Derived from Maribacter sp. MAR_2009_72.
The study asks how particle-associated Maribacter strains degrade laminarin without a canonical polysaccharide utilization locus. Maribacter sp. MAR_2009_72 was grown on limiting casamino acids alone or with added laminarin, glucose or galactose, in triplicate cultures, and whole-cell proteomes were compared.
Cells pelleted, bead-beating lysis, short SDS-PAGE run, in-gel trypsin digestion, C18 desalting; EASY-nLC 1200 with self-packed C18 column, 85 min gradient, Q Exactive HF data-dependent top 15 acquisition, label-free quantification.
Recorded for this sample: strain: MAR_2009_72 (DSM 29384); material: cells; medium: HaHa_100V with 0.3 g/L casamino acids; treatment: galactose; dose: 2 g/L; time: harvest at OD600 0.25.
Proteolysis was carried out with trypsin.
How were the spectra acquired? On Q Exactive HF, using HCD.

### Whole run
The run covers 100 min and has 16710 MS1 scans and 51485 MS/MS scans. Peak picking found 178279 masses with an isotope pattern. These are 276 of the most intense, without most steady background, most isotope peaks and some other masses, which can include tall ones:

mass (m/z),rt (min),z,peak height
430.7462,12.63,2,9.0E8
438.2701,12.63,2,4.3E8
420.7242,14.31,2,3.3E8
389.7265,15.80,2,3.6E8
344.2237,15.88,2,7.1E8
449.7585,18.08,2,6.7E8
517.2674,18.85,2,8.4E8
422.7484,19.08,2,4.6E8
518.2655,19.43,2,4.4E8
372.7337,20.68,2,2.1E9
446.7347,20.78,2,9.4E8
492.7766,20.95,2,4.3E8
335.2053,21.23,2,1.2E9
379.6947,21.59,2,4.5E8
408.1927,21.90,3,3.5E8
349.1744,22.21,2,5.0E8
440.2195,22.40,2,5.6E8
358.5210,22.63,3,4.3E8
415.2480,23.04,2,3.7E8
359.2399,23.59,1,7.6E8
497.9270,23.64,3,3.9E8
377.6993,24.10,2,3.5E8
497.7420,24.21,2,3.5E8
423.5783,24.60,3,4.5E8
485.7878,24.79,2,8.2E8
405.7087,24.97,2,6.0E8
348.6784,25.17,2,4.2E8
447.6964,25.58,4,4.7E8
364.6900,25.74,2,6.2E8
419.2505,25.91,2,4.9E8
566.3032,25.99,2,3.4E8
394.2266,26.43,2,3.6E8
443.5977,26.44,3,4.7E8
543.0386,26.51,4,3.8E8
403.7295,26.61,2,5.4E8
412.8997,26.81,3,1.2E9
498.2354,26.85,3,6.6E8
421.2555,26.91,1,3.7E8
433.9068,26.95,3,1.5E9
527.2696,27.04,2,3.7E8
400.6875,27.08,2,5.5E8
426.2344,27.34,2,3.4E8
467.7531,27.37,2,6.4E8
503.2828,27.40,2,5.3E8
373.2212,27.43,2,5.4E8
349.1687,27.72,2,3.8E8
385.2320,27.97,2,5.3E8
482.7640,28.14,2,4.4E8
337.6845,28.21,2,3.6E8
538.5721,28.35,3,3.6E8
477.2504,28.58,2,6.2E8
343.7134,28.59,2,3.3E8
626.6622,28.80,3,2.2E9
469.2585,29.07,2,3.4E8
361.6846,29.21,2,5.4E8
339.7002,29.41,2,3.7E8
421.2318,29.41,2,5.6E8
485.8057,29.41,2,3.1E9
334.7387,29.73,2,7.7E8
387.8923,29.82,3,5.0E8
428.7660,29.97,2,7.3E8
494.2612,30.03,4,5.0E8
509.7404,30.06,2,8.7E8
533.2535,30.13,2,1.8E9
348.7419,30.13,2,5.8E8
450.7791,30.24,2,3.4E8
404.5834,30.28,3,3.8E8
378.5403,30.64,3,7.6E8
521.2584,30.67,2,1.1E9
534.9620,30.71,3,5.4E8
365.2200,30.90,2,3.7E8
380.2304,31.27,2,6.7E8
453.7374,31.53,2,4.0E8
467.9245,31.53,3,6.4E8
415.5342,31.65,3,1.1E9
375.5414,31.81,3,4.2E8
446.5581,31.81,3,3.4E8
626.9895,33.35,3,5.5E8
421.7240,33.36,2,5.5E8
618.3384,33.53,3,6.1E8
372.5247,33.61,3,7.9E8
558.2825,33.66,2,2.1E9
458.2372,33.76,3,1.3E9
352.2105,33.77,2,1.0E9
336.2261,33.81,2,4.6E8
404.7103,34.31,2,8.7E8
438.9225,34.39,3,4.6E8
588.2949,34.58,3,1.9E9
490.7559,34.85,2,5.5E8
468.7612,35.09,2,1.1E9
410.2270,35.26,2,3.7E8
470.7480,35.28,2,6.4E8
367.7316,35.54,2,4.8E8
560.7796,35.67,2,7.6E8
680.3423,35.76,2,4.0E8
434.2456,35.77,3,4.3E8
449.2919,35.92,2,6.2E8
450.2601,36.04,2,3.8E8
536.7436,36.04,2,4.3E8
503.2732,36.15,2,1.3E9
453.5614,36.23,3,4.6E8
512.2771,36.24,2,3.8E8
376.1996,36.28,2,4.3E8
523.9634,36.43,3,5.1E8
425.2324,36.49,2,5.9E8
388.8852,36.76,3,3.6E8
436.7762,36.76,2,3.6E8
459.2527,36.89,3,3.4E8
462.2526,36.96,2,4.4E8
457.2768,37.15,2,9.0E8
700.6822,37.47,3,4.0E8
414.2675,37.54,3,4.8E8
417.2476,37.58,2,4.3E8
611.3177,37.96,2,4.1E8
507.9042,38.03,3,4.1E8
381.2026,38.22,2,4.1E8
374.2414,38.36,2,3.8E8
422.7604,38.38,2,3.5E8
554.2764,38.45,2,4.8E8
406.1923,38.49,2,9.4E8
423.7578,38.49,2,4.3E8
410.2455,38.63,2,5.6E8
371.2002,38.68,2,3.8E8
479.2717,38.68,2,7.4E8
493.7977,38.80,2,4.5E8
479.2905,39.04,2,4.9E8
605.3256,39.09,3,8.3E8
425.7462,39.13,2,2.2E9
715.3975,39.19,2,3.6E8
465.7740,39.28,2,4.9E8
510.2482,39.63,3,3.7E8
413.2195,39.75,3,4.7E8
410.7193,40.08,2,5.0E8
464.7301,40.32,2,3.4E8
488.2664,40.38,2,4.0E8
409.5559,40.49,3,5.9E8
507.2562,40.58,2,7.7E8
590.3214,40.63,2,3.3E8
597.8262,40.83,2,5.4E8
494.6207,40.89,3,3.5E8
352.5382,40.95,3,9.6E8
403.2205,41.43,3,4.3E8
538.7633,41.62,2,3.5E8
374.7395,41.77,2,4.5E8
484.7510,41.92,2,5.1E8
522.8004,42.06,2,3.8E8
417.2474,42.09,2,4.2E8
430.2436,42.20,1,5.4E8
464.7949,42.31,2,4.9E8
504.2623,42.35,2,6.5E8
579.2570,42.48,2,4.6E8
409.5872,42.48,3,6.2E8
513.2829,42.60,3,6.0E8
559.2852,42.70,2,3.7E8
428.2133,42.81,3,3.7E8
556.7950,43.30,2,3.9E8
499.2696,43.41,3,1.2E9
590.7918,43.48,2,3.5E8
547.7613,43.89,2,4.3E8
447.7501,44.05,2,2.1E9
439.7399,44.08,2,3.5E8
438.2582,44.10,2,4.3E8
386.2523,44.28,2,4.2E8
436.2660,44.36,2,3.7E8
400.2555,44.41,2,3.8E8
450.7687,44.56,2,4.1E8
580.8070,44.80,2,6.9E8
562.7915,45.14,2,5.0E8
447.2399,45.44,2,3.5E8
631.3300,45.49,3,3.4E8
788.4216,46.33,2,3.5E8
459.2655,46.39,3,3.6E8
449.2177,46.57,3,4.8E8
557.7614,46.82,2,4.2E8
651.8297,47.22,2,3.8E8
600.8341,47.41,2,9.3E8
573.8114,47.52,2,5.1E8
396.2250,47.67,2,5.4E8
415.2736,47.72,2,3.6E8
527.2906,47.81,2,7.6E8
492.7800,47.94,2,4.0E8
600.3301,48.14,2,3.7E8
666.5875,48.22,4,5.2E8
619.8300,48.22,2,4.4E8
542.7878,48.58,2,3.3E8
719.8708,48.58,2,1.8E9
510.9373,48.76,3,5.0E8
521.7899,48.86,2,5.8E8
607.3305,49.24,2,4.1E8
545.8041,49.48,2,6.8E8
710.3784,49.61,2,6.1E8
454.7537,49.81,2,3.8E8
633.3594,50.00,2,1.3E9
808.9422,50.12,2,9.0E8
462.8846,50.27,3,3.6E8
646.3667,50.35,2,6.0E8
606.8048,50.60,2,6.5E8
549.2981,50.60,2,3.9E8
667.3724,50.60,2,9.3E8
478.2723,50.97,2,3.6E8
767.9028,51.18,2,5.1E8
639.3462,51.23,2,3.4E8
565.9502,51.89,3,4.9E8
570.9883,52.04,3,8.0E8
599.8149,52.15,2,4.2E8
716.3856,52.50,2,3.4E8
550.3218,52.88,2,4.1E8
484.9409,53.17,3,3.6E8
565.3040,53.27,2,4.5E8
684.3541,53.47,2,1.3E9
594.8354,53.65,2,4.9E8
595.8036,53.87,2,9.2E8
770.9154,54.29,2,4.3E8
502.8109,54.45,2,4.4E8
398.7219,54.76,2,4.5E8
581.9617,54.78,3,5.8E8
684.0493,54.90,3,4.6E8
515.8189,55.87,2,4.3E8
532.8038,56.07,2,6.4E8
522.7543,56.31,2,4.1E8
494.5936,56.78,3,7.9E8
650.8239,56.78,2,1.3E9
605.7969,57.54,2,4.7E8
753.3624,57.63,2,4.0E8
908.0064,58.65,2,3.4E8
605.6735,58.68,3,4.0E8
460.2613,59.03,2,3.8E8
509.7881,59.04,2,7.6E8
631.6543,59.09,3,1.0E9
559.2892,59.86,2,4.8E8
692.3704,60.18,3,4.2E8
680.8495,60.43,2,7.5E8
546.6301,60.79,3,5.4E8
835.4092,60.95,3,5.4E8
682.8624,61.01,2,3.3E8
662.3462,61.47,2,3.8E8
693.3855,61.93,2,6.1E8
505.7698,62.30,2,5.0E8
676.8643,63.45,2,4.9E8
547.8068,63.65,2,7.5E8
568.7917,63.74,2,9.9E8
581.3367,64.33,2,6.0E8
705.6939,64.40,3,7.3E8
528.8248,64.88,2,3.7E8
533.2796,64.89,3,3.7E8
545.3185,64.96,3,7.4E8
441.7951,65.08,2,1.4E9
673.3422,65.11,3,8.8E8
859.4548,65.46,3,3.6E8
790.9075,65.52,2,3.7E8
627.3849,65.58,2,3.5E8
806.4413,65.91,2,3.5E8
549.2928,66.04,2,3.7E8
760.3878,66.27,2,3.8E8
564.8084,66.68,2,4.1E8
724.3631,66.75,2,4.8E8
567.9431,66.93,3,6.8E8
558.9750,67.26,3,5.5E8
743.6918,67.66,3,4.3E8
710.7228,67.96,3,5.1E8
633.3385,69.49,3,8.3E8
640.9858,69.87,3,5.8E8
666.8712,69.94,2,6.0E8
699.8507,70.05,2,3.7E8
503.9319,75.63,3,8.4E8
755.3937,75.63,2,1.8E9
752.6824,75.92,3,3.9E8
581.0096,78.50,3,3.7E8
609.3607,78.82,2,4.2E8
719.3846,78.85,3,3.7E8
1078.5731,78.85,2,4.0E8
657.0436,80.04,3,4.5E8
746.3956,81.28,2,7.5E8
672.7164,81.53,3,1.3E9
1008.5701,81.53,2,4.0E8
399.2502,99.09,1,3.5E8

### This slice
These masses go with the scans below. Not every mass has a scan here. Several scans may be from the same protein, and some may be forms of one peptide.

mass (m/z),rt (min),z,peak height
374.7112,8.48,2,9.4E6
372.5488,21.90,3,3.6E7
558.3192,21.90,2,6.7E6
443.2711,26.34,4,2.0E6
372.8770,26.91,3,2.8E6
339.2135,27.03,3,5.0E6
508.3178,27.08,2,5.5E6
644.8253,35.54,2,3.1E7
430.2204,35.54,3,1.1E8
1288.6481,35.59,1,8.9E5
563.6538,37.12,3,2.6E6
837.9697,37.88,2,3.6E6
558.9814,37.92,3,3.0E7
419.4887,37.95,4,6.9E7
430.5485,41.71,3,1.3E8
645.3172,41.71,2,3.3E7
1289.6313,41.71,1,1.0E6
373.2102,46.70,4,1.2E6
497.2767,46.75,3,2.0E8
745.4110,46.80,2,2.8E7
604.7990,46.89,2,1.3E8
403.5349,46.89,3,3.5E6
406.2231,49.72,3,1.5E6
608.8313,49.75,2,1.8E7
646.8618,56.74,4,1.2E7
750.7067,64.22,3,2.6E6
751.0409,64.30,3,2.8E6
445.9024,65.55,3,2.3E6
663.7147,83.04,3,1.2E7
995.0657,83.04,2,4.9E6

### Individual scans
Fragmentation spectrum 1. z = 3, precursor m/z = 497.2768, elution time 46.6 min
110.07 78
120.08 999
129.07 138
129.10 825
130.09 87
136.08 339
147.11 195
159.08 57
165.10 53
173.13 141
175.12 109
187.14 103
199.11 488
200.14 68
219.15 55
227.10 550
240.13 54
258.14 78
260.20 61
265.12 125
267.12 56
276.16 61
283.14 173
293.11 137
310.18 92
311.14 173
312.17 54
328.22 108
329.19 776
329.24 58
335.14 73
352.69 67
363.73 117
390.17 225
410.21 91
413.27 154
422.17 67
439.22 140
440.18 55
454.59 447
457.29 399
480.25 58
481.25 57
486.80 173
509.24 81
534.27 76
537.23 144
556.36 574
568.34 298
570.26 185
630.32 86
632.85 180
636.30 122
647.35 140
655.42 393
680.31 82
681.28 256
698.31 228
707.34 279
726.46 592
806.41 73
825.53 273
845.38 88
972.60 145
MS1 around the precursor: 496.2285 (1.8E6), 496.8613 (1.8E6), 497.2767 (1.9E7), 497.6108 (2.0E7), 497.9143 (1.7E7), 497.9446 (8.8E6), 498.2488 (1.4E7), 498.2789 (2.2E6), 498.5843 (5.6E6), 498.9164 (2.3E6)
Fragment annotation: immonium F 120.08, y3 329.19, y7 726.46, y5 556.36, int PE 227.10, int PE-CO 199.11, y12+++ 454.59, y4 457.29, y6 655.42, immonium Y 136.08, y10++ 568.34, int PEYFVA 707.34, y8 825.53, int PEY 390.17, y11++ 632.85, int YF-CO 283.14, int YF 311.14, y9++ 486.80, y8++ 413.27, y9 972.60, int PEYF 537.23, b2 129.07, int EY 293.11, int EY-CO 265.12, int PEYFV 636.30, y7++ 363.73, y1 175.12, y6++ 328.22, int YFV 410.21, int EYF-H2O 422.17, int YFVA 481.25, int EYF 440.18, y3++ 165.10
Best hit: GAPEYFVAVVKPGR (prob. 0.99)
From: Large ribosomal subunit protein uL16 (rplP, A0ABY0UQY8, Maribacter dokdonensis)
Probably mixed in: AKYGNLFQMYEK (3+, m/z 497.91): y1 147.11, b2 200.14, y3 439.22, b5 534.27, y4 570.26, b6 647.35, y5 698.31, y6 845.38

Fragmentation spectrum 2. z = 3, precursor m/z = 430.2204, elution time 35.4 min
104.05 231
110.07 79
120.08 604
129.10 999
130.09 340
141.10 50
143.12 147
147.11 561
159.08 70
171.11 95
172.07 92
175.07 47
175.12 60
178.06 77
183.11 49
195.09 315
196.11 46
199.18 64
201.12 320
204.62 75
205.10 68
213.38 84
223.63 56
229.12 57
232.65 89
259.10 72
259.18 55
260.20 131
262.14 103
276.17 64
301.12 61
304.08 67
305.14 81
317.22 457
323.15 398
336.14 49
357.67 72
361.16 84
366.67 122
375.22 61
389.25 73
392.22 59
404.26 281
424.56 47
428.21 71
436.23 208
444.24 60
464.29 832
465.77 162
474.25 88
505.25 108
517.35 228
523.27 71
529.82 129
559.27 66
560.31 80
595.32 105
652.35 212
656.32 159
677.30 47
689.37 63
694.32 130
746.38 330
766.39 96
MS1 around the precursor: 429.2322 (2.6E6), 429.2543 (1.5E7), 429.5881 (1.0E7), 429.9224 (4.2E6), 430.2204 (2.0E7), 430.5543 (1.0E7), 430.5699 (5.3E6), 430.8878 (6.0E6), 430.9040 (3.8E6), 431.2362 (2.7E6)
Fragment annotation: y1-H2O 129.10, y4 464.29, immonium F 120.08, y1 147.11, y3 317.22, b3 323.15, y1-NH3 130.09, int LS 201.12, b2 195.09, immonium M 104.05, y6 652.35, b4 436.23, int GI-CO 143.12, y2 260.20, b7 694.32, b5-H2O 505.25, y5 595.32, b5++ 262.14, y7 766.39, int GI 171.11, int NG 172.07, y4++ 232.65, b3-H2O 305.14, immonium H 110.07, int SNG 259.10, b5 523.27, int FG 205.10, int LS-H2O 183.11, int GMF 336.14, b7-NH3 677.30
Best hit: GHQLSNGMFGIK (prob. 0.99)
From: Large ribosomal subunit protein uL16 (rplP, A0ABY0UQY8, Maribacter dokdonensis)

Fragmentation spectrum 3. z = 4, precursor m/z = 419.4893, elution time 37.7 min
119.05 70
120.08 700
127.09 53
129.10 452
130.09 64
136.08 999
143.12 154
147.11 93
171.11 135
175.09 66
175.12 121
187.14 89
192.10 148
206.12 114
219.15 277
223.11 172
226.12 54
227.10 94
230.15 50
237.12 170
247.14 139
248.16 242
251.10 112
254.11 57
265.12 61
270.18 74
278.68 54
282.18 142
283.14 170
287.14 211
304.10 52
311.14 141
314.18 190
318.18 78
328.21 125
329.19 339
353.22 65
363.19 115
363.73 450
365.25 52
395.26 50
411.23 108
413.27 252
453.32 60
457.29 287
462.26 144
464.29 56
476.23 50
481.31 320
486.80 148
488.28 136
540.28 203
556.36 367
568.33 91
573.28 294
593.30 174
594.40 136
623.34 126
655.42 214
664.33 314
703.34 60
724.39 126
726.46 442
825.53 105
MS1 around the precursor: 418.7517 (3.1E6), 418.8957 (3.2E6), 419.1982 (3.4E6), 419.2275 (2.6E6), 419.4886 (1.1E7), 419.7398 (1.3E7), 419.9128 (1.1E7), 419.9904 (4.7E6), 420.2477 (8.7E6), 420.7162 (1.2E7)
Against scan 1, this peptide measures about 185.12 Da heavier. Recurring here: that scan's y6, y6++, y7, y7++, y8, y8++, y9++ and y10++. Moved by the same mass: scan 1's b2 to 314.18 (b4 here).
Fragment annotation: immonium Y 136.08, immonium F 120.08, y7++ 363.73, y7 726.46, y5 556.36, y3 329.19, y4 457.29, y6+++ 219.15, y8++ 413.27, y6 655.42, b6 540.28, b4 314.18, int YF-CO 283.14, int VA-CO 143.12, y9++ 486.80, int YF 311.14, int FV 247.14, int VA 171.11, y6++ 328.21, y1 175.12, b5++ 206.12, b5 411.23, y8 825.53, int PE 227.10, y10++ 568.33, int FVA 318.18, int VAV 270.18, b7 703.34, y5++ 278.68, b3-NH3 226.12
Best hit: GKGAPEYFVAVVKPGR (prob. 0.99)
From: Large ribosomal subunit protein uL16 (rplP, A0ABY0UQY8, Maribacter dokdonensis)

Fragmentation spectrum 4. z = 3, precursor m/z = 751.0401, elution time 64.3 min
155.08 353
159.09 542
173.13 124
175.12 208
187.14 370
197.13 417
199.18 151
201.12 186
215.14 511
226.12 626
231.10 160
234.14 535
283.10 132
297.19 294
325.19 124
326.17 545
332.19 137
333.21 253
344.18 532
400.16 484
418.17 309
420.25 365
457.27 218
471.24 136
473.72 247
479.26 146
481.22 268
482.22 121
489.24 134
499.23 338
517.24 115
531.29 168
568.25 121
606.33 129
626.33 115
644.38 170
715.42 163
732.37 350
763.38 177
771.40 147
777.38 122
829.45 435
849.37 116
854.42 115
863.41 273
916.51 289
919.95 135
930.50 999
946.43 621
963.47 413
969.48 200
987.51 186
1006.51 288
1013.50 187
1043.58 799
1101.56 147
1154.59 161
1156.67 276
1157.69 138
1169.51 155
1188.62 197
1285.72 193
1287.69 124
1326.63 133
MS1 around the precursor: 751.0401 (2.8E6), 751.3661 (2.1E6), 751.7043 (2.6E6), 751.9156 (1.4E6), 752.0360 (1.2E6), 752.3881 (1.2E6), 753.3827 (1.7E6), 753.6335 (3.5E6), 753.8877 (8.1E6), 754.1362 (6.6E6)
Fragment annotation: b3 226.12, y19++ 963.47, b2 155.08, a4 297.19, y17++ 863.41, y9 969.48, y2-NH3 201.12, y11 1154.59, y5 479.26, y4 332.19, y18++ 919.95, y13 1326.63, b4 325.19, y15++ 777.38, y6 626.33
Best hit: GPAVSIGDLNGDGKDDIFFGGAK at M+1 (prob. 0.99)

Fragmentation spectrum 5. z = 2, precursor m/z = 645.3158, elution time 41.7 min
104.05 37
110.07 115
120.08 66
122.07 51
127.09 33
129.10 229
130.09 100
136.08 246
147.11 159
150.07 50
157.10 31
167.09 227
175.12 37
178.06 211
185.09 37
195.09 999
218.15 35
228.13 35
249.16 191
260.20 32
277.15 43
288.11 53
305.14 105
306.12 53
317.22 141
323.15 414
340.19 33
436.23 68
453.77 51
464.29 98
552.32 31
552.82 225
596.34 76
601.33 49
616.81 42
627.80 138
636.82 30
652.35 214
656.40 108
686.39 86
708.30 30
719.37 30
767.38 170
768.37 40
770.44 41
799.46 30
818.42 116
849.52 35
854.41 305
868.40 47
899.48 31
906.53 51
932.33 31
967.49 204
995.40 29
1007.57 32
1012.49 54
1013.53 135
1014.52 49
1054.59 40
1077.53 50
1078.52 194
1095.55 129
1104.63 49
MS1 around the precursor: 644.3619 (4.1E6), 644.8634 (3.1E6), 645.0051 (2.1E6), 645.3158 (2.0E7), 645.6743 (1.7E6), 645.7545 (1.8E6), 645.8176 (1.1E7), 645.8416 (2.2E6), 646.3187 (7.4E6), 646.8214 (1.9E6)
Against scan 2, this peptide measures about 0.98 Da heavier. The peaks in common include that scan's b2, b3, b4, y1, y2, y3, y4 and y6. Shifted by that mass: scan 2's y7 to 767.38.
Fragment annotation: b2 195.09, b3 323.15, y8 854.41, y1-H2O 129.10, a2 167.09, y6 652.35, y9 967.49, y10-NH3 1078.52, y7 767.38, y1 147.11, y3 317.22, y10 1095.55, immonium H 110.07, b3-H2O 305.14, y1-NH3 130.09, y4 464.29, b4 436.23, immonium F 120.08, b3-NH3 306.12, y10-H2O 1077.53, y11++ 616.81, immonium M 104.05, y2 260.20
Best hit: GHQLSN(+0.98)GMFGIK (prob. 0.99)
From: Large ribosomal subunit protein uL16 (rplP, A0ABY0UQY8, Maribacter dokdonensis)

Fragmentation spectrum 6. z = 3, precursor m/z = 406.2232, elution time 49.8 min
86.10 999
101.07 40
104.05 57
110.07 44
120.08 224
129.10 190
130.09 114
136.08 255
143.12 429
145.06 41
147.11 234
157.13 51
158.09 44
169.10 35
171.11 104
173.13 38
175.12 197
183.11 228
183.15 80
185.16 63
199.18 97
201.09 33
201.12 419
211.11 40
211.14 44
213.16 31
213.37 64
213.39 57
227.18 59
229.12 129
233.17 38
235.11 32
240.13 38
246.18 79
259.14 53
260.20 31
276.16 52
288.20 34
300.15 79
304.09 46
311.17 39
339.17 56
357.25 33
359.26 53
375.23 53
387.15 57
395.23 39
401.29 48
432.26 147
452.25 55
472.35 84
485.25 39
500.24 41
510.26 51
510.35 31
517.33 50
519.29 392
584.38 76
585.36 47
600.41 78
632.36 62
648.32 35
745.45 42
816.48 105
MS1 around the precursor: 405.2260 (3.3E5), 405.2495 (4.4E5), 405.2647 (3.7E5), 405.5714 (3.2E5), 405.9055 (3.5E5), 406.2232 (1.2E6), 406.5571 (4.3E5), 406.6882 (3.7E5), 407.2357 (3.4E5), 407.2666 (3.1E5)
Fragment annotation: immonium L/I 86.10, y5 519.29, y1 175.12, y4 432.26, y9++ 452.25, y2-NH3 259.14, y3 375.23, y2 276.16, b5-H2O 510.26, y1-NH3 158.09, b4-H2O 395.23, b2 201.09
Best hit: EAIVDAVSGVTR (prob. 0.95)
From: GTPase Der (der, A0A1H4JQA1, Maribacter dokdonensis)

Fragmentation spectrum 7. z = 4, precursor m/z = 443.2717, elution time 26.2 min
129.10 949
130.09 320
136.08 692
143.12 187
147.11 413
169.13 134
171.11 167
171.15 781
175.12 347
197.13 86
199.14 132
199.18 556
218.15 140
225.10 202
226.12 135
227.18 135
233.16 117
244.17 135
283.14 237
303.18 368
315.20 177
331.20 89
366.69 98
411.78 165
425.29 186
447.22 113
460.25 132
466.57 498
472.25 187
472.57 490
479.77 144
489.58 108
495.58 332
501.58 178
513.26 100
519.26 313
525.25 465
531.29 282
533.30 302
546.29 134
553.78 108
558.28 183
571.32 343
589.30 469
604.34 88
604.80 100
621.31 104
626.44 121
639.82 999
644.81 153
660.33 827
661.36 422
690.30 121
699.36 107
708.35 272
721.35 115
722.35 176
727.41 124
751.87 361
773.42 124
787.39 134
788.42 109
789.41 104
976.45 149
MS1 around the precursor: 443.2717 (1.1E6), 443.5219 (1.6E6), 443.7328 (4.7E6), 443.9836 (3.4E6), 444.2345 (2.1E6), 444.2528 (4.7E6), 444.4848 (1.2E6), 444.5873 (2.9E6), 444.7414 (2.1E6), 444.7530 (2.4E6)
Fragment annotation: y1-H2O 129.10, y1 147.11, y1-NH3 130.09, y9++ 479.77, y2 218.15, y5 546.29, y4 447.22, y7 788.42
Best hit: VKKPVFLAVNKVDNAK (prob. 0.90)
From: GTPase Der (der, A0A1H4JQA1, Maribacter dokdonensis)
Probably mixed in: TRDVVVGAGSTLR (3+, m/z 444.25): y1 175.12, b4 472.25, y5 533.30, b5 571.32, y7 661.36, b7 727.41

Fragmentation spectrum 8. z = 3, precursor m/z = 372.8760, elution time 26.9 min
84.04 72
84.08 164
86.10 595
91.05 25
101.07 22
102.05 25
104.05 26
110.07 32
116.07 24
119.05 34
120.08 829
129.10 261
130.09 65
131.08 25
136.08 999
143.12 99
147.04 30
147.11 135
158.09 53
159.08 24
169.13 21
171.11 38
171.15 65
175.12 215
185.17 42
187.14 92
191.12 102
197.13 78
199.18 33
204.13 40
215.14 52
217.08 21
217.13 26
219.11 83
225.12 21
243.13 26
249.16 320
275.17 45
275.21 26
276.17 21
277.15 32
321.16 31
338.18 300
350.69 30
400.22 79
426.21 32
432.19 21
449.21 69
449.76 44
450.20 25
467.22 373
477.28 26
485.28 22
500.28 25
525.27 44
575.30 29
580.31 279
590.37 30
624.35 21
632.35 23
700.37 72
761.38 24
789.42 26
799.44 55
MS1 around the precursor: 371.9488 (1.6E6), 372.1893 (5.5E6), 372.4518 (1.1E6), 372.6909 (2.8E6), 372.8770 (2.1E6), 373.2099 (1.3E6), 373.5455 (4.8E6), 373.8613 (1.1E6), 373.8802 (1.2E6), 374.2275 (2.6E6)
Fragment annotation: immonium F 120.08, y1-H2O 129.10, immonium K-NH3 84.08, y1 147.11, a2 191.12, b2 219.11, y8++ 400.22, y7 700.37, y1-NH3 130.09, y8 799.44, y3 275.17, y9++ 449.76, y2 204.13, int GRPN(+0.98) 426.21, y7++ 350.69, y10++ 485.28
Best hit: FAVVGRPN(+0.98)AGK (prob. 0.90)
From: GTPase Der (der, A0A1H4JQA1, Maribacter dokdonensis)

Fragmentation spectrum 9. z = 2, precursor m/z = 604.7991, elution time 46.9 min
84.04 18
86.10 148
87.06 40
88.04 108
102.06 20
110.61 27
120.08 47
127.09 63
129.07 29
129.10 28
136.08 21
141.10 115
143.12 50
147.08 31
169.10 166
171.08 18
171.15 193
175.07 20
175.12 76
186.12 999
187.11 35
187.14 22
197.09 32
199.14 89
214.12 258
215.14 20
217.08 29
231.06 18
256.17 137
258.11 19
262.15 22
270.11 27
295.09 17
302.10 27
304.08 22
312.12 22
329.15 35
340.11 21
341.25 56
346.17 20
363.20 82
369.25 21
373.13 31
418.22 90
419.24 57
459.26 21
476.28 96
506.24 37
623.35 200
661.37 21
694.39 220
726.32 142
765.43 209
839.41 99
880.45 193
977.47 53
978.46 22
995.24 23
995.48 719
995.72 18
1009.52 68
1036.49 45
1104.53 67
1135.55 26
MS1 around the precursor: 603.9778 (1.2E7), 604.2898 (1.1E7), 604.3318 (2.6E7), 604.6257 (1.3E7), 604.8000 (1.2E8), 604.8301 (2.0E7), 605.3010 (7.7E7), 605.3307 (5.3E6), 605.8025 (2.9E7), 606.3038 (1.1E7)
Fragment annotation: a2 186.12, y9 995.48, b2 214.12, y6 694.39, y7 765.43, y5 623.35, y8 880.45, immonium L/I 86.10, immonium D 88.04, y4 476.28, y3 363.20, y1 175.12, y9-H2O 977.47, immonium F 120.08, a1 87.06, b3 329.15, b2-NH3 197.09, int DDA 302.10, b3-NH3 312.12, y9-NH3 978.46, int LT-CO 187.14, y2 262.15, y4-NH3 459.26, y3-NH3 346.17, int LT 215.14, int DAA 258.11, int DD 231.06
Best hit: NVDDAAFLTSR (prob. 0.99)
From: Large ribosomal subunit protein uL16 (rplP, A0ABY0UQY8, Maribacter dokdonensis)

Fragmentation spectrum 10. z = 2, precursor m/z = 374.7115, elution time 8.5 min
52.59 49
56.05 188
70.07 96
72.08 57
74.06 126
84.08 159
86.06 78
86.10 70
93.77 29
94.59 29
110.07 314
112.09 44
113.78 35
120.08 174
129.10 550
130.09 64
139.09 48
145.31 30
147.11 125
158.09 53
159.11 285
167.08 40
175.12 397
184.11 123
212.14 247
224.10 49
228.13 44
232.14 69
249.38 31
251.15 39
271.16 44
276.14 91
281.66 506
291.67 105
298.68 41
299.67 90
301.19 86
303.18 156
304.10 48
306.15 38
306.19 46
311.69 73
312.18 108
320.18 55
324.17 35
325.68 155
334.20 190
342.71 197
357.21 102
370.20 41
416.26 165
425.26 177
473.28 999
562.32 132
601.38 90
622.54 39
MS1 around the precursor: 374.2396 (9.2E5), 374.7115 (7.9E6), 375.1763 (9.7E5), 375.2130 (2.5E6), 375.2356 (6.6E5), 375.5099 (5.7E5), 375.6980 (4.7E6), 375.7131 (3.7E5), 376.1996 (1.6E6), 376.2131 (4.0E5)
Fragment annotation: y5 473.28, y1 175.12, b2-CH4SO 212.14, parent-CH4SO++ 342.71, y4 416.26, immonium K-NH3 84.08, y3 303.18, b2 276.14, y6 601.38, y6++ 301.19, immonium L/I 86.10, y2 232.14, y1-NH3 158.09, immonium R-NH3 112.09
Best hit: M(+15.99)KGLAGR (prob. 0.99)
From: Large ribosomal subunit protein uL16 (rplP, A0ABY0UQY8, Maribacter dokdonensis)

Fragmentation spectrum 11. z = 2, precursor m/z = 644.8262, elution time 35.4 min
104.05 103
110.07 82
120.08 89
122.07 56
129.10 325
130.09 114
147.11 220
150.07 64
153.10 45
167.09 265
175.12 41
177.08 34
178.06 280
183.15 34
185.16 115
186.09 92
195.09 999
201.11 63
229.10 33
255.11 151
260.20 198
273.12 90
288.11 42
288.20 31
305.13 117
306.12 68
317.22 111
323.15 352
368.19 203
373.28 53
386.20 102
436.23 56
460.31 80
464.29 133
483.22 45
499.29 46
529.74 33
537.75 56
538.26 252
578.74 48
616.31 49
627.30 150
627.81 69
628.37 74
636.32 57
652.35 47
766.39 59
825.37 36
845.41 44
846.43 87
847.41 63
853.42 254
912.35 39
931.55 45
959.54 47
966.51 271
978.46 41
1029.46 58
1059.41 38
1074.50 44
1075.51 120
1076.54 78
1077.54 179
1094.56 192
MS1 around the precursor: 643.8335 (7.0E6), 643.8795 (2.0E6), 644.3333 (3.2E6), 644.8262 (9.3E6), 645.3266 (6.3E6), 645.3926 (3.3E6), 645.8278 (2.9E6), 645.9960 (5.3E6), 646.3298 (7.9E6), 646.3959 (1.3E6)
The same neutral mass as scan 2, in a different charge state and at about the same time. Shared peaks include scan 2's b3, b4, y1, y2, y3, y4, y6 and y7.
Fragment annotation: b2 195.09, b3 323.15, y1-H2O 129.10, y9 966.51, a2 167.09, y8 853.42, y1 147.11, y2 260.20, y10 1094.56, y10-NH3 1077.54, y4 464.29, b3-H2O 305.13, y1-NH3 130.09, y3 317.22, immonium M 104.05, immonium F 120.08, immonium H 110.07, b3-NH3 306.12, y7 766.39, b10 1029.46, b4 436.23, y11++ 616.31, y6 652.35, b8 825.37, b2-H2O 177.08
Best hit: GHQLSNGMFGIK (prob. 0.99)
From: Large ribosomal subunit protein uL16 (rplP, A0ABY0UQY8, Maribacter dokdonensis)

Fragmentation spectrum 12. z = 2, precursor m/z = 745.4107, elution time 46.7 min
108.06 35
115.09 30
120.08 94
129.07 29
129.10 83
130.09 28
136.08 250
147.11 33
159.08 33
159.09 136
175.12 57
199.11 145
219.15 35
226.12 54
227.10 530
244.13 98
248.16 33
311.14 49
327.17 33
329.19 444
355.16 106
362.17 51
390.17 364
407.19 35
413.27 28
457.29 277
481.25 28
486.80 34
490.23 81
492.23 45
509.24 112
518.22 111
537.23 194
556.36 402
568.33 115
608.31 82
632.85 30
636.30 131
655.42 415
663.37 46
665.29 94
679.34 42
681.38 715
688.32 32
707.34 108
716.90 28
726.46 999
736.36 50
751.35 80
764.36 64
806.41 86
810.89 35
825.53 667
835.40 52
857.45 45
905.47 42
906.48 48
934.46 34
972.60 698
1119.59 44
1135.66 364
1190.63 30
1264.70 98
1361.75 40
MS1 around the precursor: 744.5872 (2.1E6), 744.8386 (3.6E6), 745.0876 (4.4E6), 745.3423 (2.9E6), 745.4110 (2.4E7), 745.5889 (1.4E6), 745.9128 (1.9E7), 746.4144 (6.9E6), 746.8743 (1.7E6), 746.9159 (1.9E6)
The same neutral mass as scan 1, in a different charge state and at about the same time. Recurring here: that scan's y6, y7, y8, y8++, y9, y9++, y10++ and y11++.
Fragment annotation: y7 726.46, y12++ 681.38, y9 972.60, y8 825.53, int PE 227.10, y3 329.19, y6 655.42, y5 556.36, int PEY 390.17, y10 1135.66, y4 457.29, immonium Y 136.08, int PEYF 537.23, int PE-CO 199.11, int PEYFV 636.30, y10++ 568.33, b5 518.22, int PEYFVA 707.34, b4 355.16, y11 1264.70, immonium F 120.08, b6 665.29, a5 490.23, b7 764.36, y1 175.12, b3 226.12, b8 835.40, a7 736.36, int YF 311.14, y12 1361.75, b9 934.46, y9++ 486.80, a4 327.17, y11++ 632.85, b2 129.07, y13++ 716.90, y8++ 413.27
Best hit: GAPEYFVAVVKPGR (prob. 0.99)
From: Large ribosomal subunit protein uL16 (rplP, A0ABY0UQY8, Maribacter dokdonensis)

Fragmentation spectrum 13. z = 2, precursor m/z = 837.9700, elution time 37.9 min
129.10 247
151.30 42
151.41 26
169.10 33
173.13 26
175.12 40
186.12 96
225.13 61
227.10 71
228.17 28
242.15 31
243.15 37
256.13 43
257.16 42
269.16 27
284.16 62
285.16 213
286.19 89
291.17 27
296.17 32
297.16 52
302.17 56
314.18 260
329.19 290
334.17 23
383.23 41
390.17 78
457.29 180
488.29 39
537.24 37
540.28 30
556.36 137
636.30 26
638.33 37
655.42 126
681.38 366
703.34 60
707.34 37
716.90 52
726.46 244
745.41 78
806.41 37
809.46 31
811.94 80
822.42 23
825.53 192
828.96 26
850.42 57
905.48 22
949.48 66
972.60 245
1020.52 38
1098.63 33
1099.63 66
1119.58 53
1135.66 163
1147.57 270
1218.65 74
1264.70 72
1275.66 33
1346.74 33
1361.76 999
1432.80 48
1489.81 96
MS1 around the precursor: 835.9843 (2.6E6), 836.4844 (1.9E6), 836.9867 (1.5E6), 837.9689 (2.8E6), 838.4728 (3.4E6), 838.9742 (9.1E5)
Same neutral mass as scan 3, in a different charge state and at about the same time. The peaks in common include that scan's b7, y1, y3, y4, y5, y6, y7 and y8.
Fragment annotation: y12 1361.76, y12++ 681.38, y3 329.19, b4 314.18, y9 972.60, y7 726.46, y8 825.53, y4 457.29, y10 1135.66, y5 556.36, y6 655.42, y14 1489.81, b2 186.12, a4 286.19, int PEY 390.17, y14++ 745.41, b12 1218.65, y11 1264.70, int PE 227.10, b9 949.48, b3-H2O 225.13, b7 703.34, b11 1119.58, y13++ 716.90, b4-NH3 297.16, y13 1432.80, int KGA 257.16, y1 175.12, b10 1020.52, int PEYF 537.24, b3 243.15, int PEYFVA 707.34, b2-NH3 169.10, b13 1346.74, b4-H2O 296.17, y15++ 809.46, b6 540.28, int VK 228.17, int PEYFV 636.30, parent-H2O++ 828.96
Best hit: GKGAPEYFVAVVKPGR (prob. 0.99)
From: Large ribosomal subunit protein uL16 (rplP, A0ABY0UQY8, Maribacter dokdonensis)

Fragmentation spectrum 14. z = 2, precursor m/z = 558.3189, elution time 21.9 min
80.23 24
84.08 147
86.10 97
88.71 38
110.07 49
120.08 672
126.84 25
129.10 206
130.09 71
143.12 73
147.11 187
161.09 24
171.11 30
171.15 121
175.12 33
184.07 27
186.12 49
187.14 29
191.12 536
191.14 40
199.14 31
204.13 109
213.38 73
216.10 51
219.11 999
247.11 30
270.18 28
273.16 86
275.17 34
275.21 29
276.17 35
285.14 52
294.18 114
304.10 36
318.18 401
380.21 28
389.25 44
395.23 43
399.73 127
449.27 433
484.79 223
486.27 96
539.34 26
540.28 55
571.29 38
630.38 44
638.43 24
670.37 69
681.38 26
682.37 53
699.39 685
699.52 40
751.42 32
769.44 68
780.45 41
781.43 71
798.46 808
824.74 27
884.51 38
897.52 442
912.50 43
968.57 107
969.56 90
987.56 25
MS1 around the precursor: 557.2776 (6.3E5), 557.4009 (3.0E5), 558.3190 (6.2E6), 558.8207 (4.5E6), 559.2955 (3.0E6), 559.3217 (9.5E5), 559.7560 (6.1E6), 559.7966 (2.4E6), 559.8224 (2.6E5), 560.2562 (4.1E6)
Compared with scan 8, this peptide measures about 0.98 Da lighter. Recurring here: scan 8's b2, y1, y2 and y3. Shifted by that mass, divided by the ion's charge: that scan's y7 to 699.39, y8 to 798.46, y8++ to 399.73, y9++ to 449.27, y10++ to 484.79.
Fragment annotation: b2 219.11, y8 798.46, y7 699.39, immonium F 120.08, a2 191.12, y9 897.52, y9++ 449.27, b3 318.18, y10++ 484.79, y1-H2O 129.10, y1 147.11, immonium K-NH3 84.08, y8++ 399.73, int VV-CO 171.15, y2 204.13, y10 968.57, y5 486.27, int AV-CO 143.12, y8-NH3 781.43, y1-NH3 130.09, y7-NH3 682.37, y2-H2O 186.12, b6 630.38, b9 912.50, a9 884.51, y3 275.17, int VV 199.14, int AV 171.11, int AVV 270.18
Best hit: FAVVGRPNAGK (prob. 0.99)
From: GTPase Der (der, A0A1H4JQA1, Maribacter dokdonensis)

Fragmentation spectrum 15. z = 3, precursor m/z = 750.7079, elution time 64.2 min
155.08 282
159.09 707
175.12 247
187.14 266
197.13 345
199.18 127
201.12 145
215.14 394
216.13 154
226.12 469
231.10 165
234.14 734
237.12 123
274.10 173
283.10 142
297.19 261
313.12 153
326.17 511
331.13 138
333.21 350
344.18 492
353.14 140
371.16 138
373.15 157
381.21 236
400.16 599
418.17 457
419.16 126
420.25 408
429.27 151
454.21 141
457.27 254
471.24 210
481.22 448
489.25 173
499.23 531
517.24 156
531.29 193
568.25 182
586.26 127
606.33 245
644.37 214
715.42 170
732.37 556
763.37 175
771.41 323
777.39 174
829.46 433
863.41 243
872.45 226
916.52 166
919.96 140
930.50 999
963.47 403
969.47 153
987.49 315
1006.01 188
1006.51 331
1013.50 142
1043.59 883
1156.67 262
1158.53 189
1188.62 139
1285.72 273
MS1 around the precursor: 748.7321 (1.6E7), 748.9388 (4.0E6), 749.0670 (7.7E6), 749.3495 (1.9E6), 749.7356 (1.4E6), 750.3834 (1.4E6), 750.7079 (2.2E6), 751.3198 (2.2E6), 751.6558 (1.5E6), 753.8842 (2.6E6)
Fragment annotation: b3 226.12, y19++ 963.47, b2 155.08, y17++ 863.41, y15++ 777.39, y9 969.47, y2-NH3 201.12, y18++ 919.96
Best hit: GPAVSIGDLNGDGKDDIFFGGAK (prob. 0.90)
Probably mixed in: ITEILTNALNIER (2+, m/z 750.43): y1 175.12, b2 215.14, b3 344.18, b4 457.27, y4 531.29, y5 644.37, y6 715.42, y7 829.46, y8 930.50, y9 1043.59, y10 1156.67, y11 1285.72

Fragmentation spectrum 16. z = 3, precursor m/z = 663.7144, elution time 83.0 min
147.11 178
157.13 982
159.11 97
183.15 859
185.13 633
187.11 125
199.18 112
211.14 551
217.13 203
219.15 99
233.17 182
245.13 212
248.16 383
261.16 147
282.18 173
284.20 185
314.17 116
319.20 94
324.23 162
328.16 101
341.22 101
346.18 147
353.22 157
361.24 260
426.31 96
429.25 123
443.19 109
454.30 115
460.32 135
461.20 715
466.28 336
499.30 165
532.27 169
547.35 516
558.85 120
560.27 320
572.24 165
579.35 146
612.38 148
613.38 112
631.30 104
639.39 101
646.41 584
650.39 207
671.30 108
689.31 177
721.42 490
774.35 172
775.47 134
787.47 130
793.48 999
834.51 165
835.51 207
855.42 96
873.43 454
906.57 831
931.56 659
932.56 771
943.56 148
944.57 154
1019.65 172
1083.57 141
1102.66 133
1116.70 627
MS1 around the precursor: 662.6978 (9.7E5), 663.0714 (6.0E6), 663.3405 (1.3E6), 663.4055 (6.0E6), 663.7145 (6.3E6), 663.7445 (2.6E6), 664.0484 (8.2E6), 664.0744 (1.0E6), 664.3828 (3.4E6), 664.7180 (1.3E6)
Fragment annotation: y7 793.48, a2 157.13, int PI-CO 183.15, y8 906.57, int PFTD 461.20, b2 185.13, y10 1116.70, y6 646.41, int PI 211.14, y5 547.35, b8 873.43, y2 248.16, y3 361.24, int PF 245.13, int PF-CO 217.13, int LF-CO 233.17, y1 147.11, y9 1019.65, int PIL 324.23, int PFT 346.18, int LF 261.16, b10 1083.57, y4 460.32, y7-H2O 775.47, int VS 187.11, b3 314.17, int PFT-H2O 328.16, int VS-CO 159.11, b8-H2O 855.42
Best hit: AIEPFTDVPILFVSVLTK (prob. 0.99)
From: GTPase Der (der, A0A1H4JQA1, Maribacter dokdonensis)

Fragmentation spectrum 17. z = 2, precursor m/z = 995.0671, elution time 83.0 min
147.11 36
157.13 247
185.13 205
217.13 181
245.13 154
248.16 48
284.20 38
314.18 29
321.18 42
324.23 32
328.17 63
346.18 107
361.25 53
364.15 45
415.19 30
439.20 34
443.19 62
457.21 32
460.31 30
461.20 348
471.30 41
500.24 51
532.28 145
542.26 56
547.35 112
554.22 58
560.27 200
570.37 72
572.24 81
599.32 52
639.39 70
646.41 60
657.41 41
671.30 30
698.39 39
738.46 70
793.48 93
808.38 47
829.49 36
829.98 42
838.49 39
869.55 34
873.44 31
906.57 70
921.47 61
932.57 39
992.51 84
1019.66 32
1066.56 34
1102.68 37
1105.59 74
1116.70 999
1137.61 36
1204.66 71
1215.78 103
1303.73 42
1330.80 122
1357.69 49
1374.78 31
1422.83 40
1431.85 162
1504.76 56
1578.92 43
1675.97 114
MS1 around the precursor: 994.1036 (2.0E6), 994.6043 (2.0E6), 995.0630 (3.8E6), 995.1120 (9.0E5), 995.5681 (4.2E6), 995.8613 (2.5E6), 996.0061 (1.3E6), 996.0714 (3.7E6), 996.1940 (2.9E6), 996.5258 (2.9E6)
The same neutral mass as scan 16, in a different charge state and at about the same time. Recurring here: that scan's y2, y3, y4, y5, y6, y7, y8 and y10.
Fragment annotation: y10 1116.70, int PFTD 461.20, a2 157.13, b2 185.13, int PFTDV 560.27, int PF-CO 217.13, y13 1431.85, int PF 245.13, y12 1330.80, y15 1675.97, y5 547.35, int PFT 346.18, y11 1215.78, y7 793.48, int PILFV 570.37, y8 906.57, int PFT-H2O 328.17, y6 646.41, y3 361.25, y2 248.16, int FTD 364.15, y14 1578.92, y15-NH3++ 829.98, int PILF 471.30, y15++ 838.49, y1 147.11, y15-H2O++ 829.49, int PIL 324.23, b8 873.44, y4 460.31
Best hit: AIEPFTDVPILFVSVLTK (prob. 0.99)
From: GTPase Der (der, A0A1H4JQA1, Maribacter dokdonensis)

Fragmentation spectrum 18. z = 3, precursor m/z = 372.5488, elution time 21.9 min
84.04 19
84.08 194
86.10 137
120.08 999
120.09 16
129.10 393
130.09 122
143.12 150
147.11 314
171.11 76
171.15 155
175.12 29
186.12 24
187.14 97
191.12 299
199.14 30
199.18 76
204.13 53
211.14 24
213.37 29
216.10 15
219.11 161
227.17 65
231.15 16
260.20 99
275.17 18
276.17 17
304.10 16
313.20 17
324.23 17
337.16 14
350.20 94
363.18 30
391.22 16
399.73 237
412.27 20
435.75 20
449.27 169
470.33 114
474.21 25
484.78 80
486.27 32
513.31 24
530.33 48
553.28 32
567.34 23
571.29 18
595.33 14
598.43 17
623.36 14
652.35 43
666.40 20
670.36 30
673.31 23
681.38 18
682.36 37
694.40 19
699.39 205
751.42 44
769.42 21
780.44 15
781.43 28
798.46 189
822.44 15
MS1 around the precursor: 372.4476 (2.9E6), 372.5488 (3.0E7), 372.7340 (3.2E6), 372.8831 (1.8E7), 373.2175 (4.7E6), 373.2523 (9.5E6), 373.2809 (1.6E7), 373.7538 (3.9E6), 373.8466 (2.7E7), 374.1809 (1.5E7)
The same neutral mass as scan 14, at another charge and at about the same time. The peaks in common include scan 14's y2, y3, y5, y7, y8, y8++, y9++ and y10++.
Fragment annotation: immonium F 120.08, y1-H2O 129.10, y1 147.11, a2 191.12, y8++ 399.73, y7 699.39, immonium K-NH3 84.08, y8 798.46, y9++ 449.27, b2 219.11, int VV-CO 171.15, int AV-CO 143.12, y1-NH3 130.09, y7++ 350.20, y10++ 484.78, int AV 171.11, y2 204.13, y7-NH3 682.36, y5 486.27, int VV 199.14, y8-NH3 781.43, y2-H2O 186.12, int VVGR 412.27, y3 275.17, int VGR 313.20, y8-NH3++ 391.22
Best hit: FAVVGRPNAGK (prob. 0.99)
From: GTPase Der (der, A0A1H4JQA1, Maribacter dokdonensis)

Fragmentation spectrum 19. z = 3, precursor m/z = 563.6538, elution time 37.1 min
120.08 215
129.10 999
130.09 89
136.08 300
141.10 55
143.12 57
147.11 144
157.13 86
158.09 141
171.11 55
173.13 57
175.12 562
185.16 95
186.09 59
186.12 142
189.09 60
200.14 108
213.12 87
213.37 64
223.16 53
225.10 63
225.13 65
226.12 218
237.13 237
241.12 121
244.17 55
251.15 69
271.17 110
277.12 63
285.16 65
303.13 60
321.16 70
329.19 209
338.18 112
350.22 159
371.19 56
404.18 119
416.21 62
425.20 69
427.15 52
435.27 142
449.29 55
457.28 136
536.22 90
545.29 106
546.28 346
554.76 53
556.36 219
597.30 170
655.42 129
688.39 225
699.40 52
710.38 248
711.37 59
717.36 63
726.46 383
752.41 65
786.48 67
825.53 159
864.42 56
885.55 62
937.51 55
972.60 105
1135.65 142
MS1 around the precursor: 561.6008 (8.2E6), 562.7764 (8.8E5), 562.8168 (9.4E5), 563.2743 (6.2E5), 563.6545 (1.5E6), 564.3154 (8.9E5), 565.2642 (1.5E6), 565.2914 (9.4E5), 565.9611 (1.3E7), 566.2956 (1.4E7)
Compared with scan 3, this peptide measures about 14.01 Da heavier. Recurring here: scan 3's y1, y3, y4, y5, y6, y7 and y8. Moved by the same mass: that scan's b7 to 717.36.
Fragment annotation: y1 175.12, y7 726.46, immonium Y 136.08, y12++ 688.39, y5 556.36, b3-NH3 226.12, immonium F 120.08, y3 329.19, y8 825.53, b2 186.12, y10 1135.65, y1-NH3 158.09, y4 457.28, y6 655.42, int PE(+14.02) 241.12, int PE(+14.02)Y 404.18, y9 972.60, int PE(+14.02)-CO 213.12, b3-H2O 225.13, b7 717.36, int VA-CO 143.12, b8 864.42, int VA 171.11
Best hit: GKGAPE(+14.02)YFVAVVKPGR (prob. 0.85)
From: Large ribosomal subunit protein uL16 (rplP, A0ABY0UQY8, Maribacter dokdonensis)

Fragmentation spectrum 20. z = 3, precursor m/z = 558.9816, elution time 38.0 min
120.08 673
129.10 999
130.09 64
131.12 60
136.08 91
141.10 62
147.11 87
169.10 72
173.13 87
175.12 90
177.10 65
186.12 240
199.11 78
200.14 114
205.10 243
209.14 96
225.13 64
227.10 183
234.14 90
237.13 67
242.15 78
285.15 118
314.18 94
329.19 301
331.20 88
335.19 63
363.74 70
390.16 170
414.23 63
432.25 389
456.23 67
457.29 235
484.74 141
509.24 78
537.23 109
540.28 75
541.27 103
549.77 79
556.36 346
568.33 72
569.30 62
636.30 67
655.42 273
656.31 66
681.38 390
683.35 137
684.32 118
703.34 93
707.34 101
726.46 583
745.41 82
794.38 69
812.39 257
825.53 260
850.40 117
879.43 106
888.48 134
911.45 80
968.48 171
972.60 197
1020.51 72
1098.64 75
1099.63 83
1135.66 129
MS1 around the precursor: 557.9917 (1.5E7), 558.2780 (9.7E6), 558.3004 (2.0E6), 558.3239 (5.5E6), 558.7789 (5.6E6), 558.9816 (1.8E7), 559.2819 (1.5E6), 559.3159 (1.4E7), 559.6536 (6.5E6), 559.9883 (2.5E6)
Same neutral mass as scan 13, at another charge and at about the same time. Recurring here: scan 13's y5, y6, y7, y8, y9, y10, y12++ and y14++.
Fragment annotation: immonium F 120.08, y7 726.46, y12++ 681.38, y5 556.36, y3 329.19, y6 655.42, y8 825.53, b2 186.12, y4 457.29, y9 972.60, int PE 227.10, int PEY 390.16, y10 1135.66, b8 850.40, int PEYF 537.23, int PEYFVA 707.34, b4 314.18, b7 703.34, immonium Y 136.08, y1 175.12, y14++ 745.41, int PE-CO 199.11, b2-NH3 169.10, y10++ 568.33, b10 1020.51, y7++ 363.74, int PEYFV 636.30, b3-H2O 225.13
Best hit: GKGAPEYFVAVVKPGR (prob. 0.99)
From: Large ribosomal subunit protein uL16 (rplP, A0ABY0UQY8, Maribacter dokdonensis)

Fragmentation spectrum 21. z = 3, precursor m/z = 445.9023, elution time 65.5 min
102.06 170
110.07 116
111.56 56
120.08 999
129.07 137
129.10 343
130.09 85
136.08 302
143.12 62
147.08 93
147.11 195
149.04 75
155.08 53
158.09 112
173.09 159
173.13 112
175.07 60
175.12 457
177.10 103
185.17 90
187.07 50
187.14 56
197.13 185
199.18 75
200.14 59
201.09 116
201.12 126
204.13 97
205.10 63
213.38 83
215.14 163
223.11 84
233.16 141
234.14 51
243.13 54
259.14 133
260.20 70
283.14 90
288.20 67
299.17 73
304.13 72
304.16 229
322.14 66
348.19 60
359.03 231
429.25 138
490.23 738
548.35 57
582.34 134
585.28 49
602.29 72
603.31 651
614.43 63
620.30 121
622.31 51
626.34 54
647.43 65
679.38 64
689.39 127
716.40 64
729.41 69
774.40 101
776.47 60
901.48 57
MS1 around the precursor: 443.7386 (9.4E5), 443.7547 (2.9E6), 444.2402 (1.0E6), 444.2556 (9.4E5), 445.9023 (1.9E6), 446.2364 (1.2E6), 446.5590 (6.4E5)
Fragment annotation: immonium F 120.08, y4 490.23, y5 603.31, y1 175.12, y2 304.16, immonium E 102.06, b6 620.30, y1-NH3 158.09, a2 147.08, int INA 299.17, b6-H2O 602.29, b3-H2O 304.13, b3 322.14, y6 716.40, b2 175.07, int SFI 348.19, y8 901.48, int GE 187.07
Best hit: SSFINALIGEER (prob. 0.99)
From: a variant or close relative of GTPase Der (der, A0A1H4JQA1, Maribacter dokdonensis)

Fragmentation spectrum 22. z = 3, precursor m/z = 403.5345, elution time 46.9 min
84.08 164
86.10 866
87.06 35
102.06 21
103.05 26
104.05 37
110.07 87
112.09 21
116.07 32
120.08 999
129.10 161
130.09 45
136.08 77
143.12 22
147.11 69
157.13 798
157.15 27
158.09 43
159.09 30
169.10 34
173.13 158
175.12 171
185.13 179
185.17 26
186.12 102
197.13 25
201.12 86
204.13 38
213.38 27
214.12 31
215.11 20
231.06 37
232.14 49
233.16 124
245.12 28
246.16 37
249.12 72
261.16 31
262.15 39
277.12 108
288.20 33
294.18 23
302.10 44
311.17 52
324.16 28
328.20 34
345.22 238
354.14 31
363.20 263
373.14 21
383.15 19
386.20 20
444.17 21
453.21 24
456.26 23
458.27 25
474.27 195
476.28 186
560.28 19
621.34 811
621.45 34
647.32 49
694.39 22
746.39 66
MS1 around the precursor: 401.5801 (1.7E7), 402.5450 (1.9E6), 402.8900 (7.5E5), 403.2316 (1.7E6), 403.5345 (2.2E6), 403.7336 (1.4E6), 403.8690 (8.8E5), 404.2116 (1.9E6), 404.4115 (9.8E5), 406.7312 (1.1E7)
Same neutral mass as scan 9, in a different charge state and at about the same time. Shared peaks include scan 9's b2, y1, y2, y3, y4 and y6.
Fragment annotation: immonium F 120.08, immonium L/I 86.10, y3 363.20, y4 476.28, y1 175.12, a2 186.12, int DDA 302.10, y1-NH3 158.09, y2 262.15, a1 87.06, b2 214.12, y2-NH3 245.12, y4-H2O 458.27, y6 694.39, immonium R-NH3 112.09, int DDAA 373.14, b4 444.17
Best hit: NVDDAAFLTSR (prob. 0.99)
From: Large ribosomal subunit protein uL16 (rplP, A0ABY0UQY8, Maribacter dokdonensis)

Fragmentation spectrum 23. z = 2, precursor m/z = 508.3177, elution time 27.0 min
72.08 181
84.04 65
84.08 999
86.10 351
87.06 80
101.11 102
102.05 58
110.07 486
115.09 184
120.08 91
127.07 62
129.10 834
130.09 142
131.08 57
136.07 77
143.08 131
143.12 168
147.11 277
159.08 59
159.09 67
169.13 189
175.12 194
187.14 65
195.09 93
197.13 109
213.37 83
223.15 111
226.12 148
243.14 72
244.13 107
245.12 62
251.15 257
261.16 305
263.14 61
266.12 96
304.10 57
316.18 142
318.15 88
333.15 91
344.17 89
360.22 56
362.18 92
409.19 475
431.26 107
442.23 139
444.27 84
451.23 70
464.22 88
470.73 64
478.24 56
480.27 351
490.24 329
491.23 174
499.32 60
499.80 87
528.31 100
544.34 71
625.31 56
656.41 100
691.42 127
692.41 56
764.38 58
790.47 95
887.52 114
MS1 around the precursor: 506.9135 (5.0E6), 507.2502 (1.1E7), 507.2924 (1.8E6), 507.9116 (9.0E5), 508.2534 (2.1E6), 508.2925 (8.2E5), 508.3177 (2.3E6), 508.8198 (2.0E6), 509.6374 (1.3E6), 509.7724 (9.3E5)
Fragment annotation: immonium K-NH3 84.08, y1-H2O 129.10, immonium L/I 86.10, y2 261.16, y1 147.11, immonium V 72.08, y1-NH3 130.09, y6 691.42, y8 887.52, y2-NH3 244.13, y4 431.26, a1 101.11, int PVFLA 528.31, b6 656.41, y7 790.47, immonium F 120.08, parent-NH3++ 499.80, y8++ 444.27, immonium N 87.06, y2-H2O 243.14, y5 544.34, parent-H2O++ 499.32, y3 360.22
Best hit: KPVFLAVNK (prob. 0.99)
From: GTPase Der (der, A0A1H4JQA1, Maribacter dokdonensis)

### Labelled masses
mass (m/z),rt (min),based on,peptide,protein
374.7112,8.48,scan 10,M(+15.99)KGLAGR,rplP
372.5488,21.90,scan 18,FAVVGRPNAGK,der
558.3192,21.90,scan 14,FAVVGRPNAGK,der
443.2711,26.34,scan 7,VKKPVFLAVNKVDNAK,der
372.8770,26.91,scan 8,FAVVGRPN(+0.98)AGK,der
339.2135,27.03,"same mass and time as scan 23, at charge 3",KPVFLAVNK,der
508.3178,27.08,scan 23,KPVFLAVNK,der
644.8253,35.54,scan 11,GHQLSNGMFGIK,rplP
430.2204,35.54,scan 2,GHQLSNGMFGIK,rplP
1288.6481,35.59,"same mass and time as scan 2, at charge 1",GHQLSNGMFGIK,rplP
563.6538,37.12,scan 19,GKGAPE(+14.02)YFVAVVKPGR,rplP
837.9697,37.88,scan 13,GKGAPEYFVAVVKPGR,rplP
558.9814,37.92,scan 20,GKGAPEYFVAVVKPGR,rplP
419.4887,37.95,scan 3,GKGAPEYFVAVVKPGR,rplP
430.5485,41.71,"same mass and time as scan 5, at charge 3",GHQLSN(+0.98)GMFGIK,rplP
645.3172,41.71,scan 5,GHQLSN(+0.98)GMFGIK,rplP
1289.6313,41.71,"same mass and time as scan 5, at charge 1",GHQLSN(+0.98)GMFGIK,rplP
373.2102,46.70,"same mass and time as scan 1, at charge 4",GAPEYFVAVVKPGR,rplP
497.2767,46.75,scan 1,GAPEYFVAVVKPGR,rplP
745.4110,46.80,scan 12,GAPEYFVAVVKPGR,rplP
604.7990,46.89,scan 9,NVDDAAFLTSR,rplP
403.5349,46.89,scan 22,NVDDAAFLTSR,rplP
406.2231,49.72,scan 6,EAIVDAVSGVTR,der
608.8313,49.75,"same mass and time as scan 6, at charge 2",EAIVDAVSGVTR,der
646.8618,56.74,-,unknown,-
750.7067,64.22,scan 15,GPAVSIGDLNGDGKDDIFFGGAK,-
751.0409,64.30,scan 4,GPAVSIGDLNGDGKDDIFFGGAK at M+1,-
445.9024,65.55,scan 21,SSFINALIGEER,a variant or close relative of der
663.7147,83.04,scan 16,AIEPFTDVPILFVSVLTK,der
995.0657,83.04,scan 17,AIEPFTDVPILFVSVLTK,der

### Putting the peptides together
- Scans 1, 2, 3, 5, 9, 10, 11, 12, 13, 19, 20 and 22: 5 peptides of Large ribosomal subunit protein uL16 (rplP, A0ABY0UQY8, Maribacter dokdonensis). These scans cover residues 17-46 and 87-102 of its 142 residues.
- Scans 6, 7, 8, 14, 16, 17, 18, 21 and 23: 6 peptides of GTPase Der (der, A0A1H4JQA1, Maribacter dokdonensis) or of its close relatives.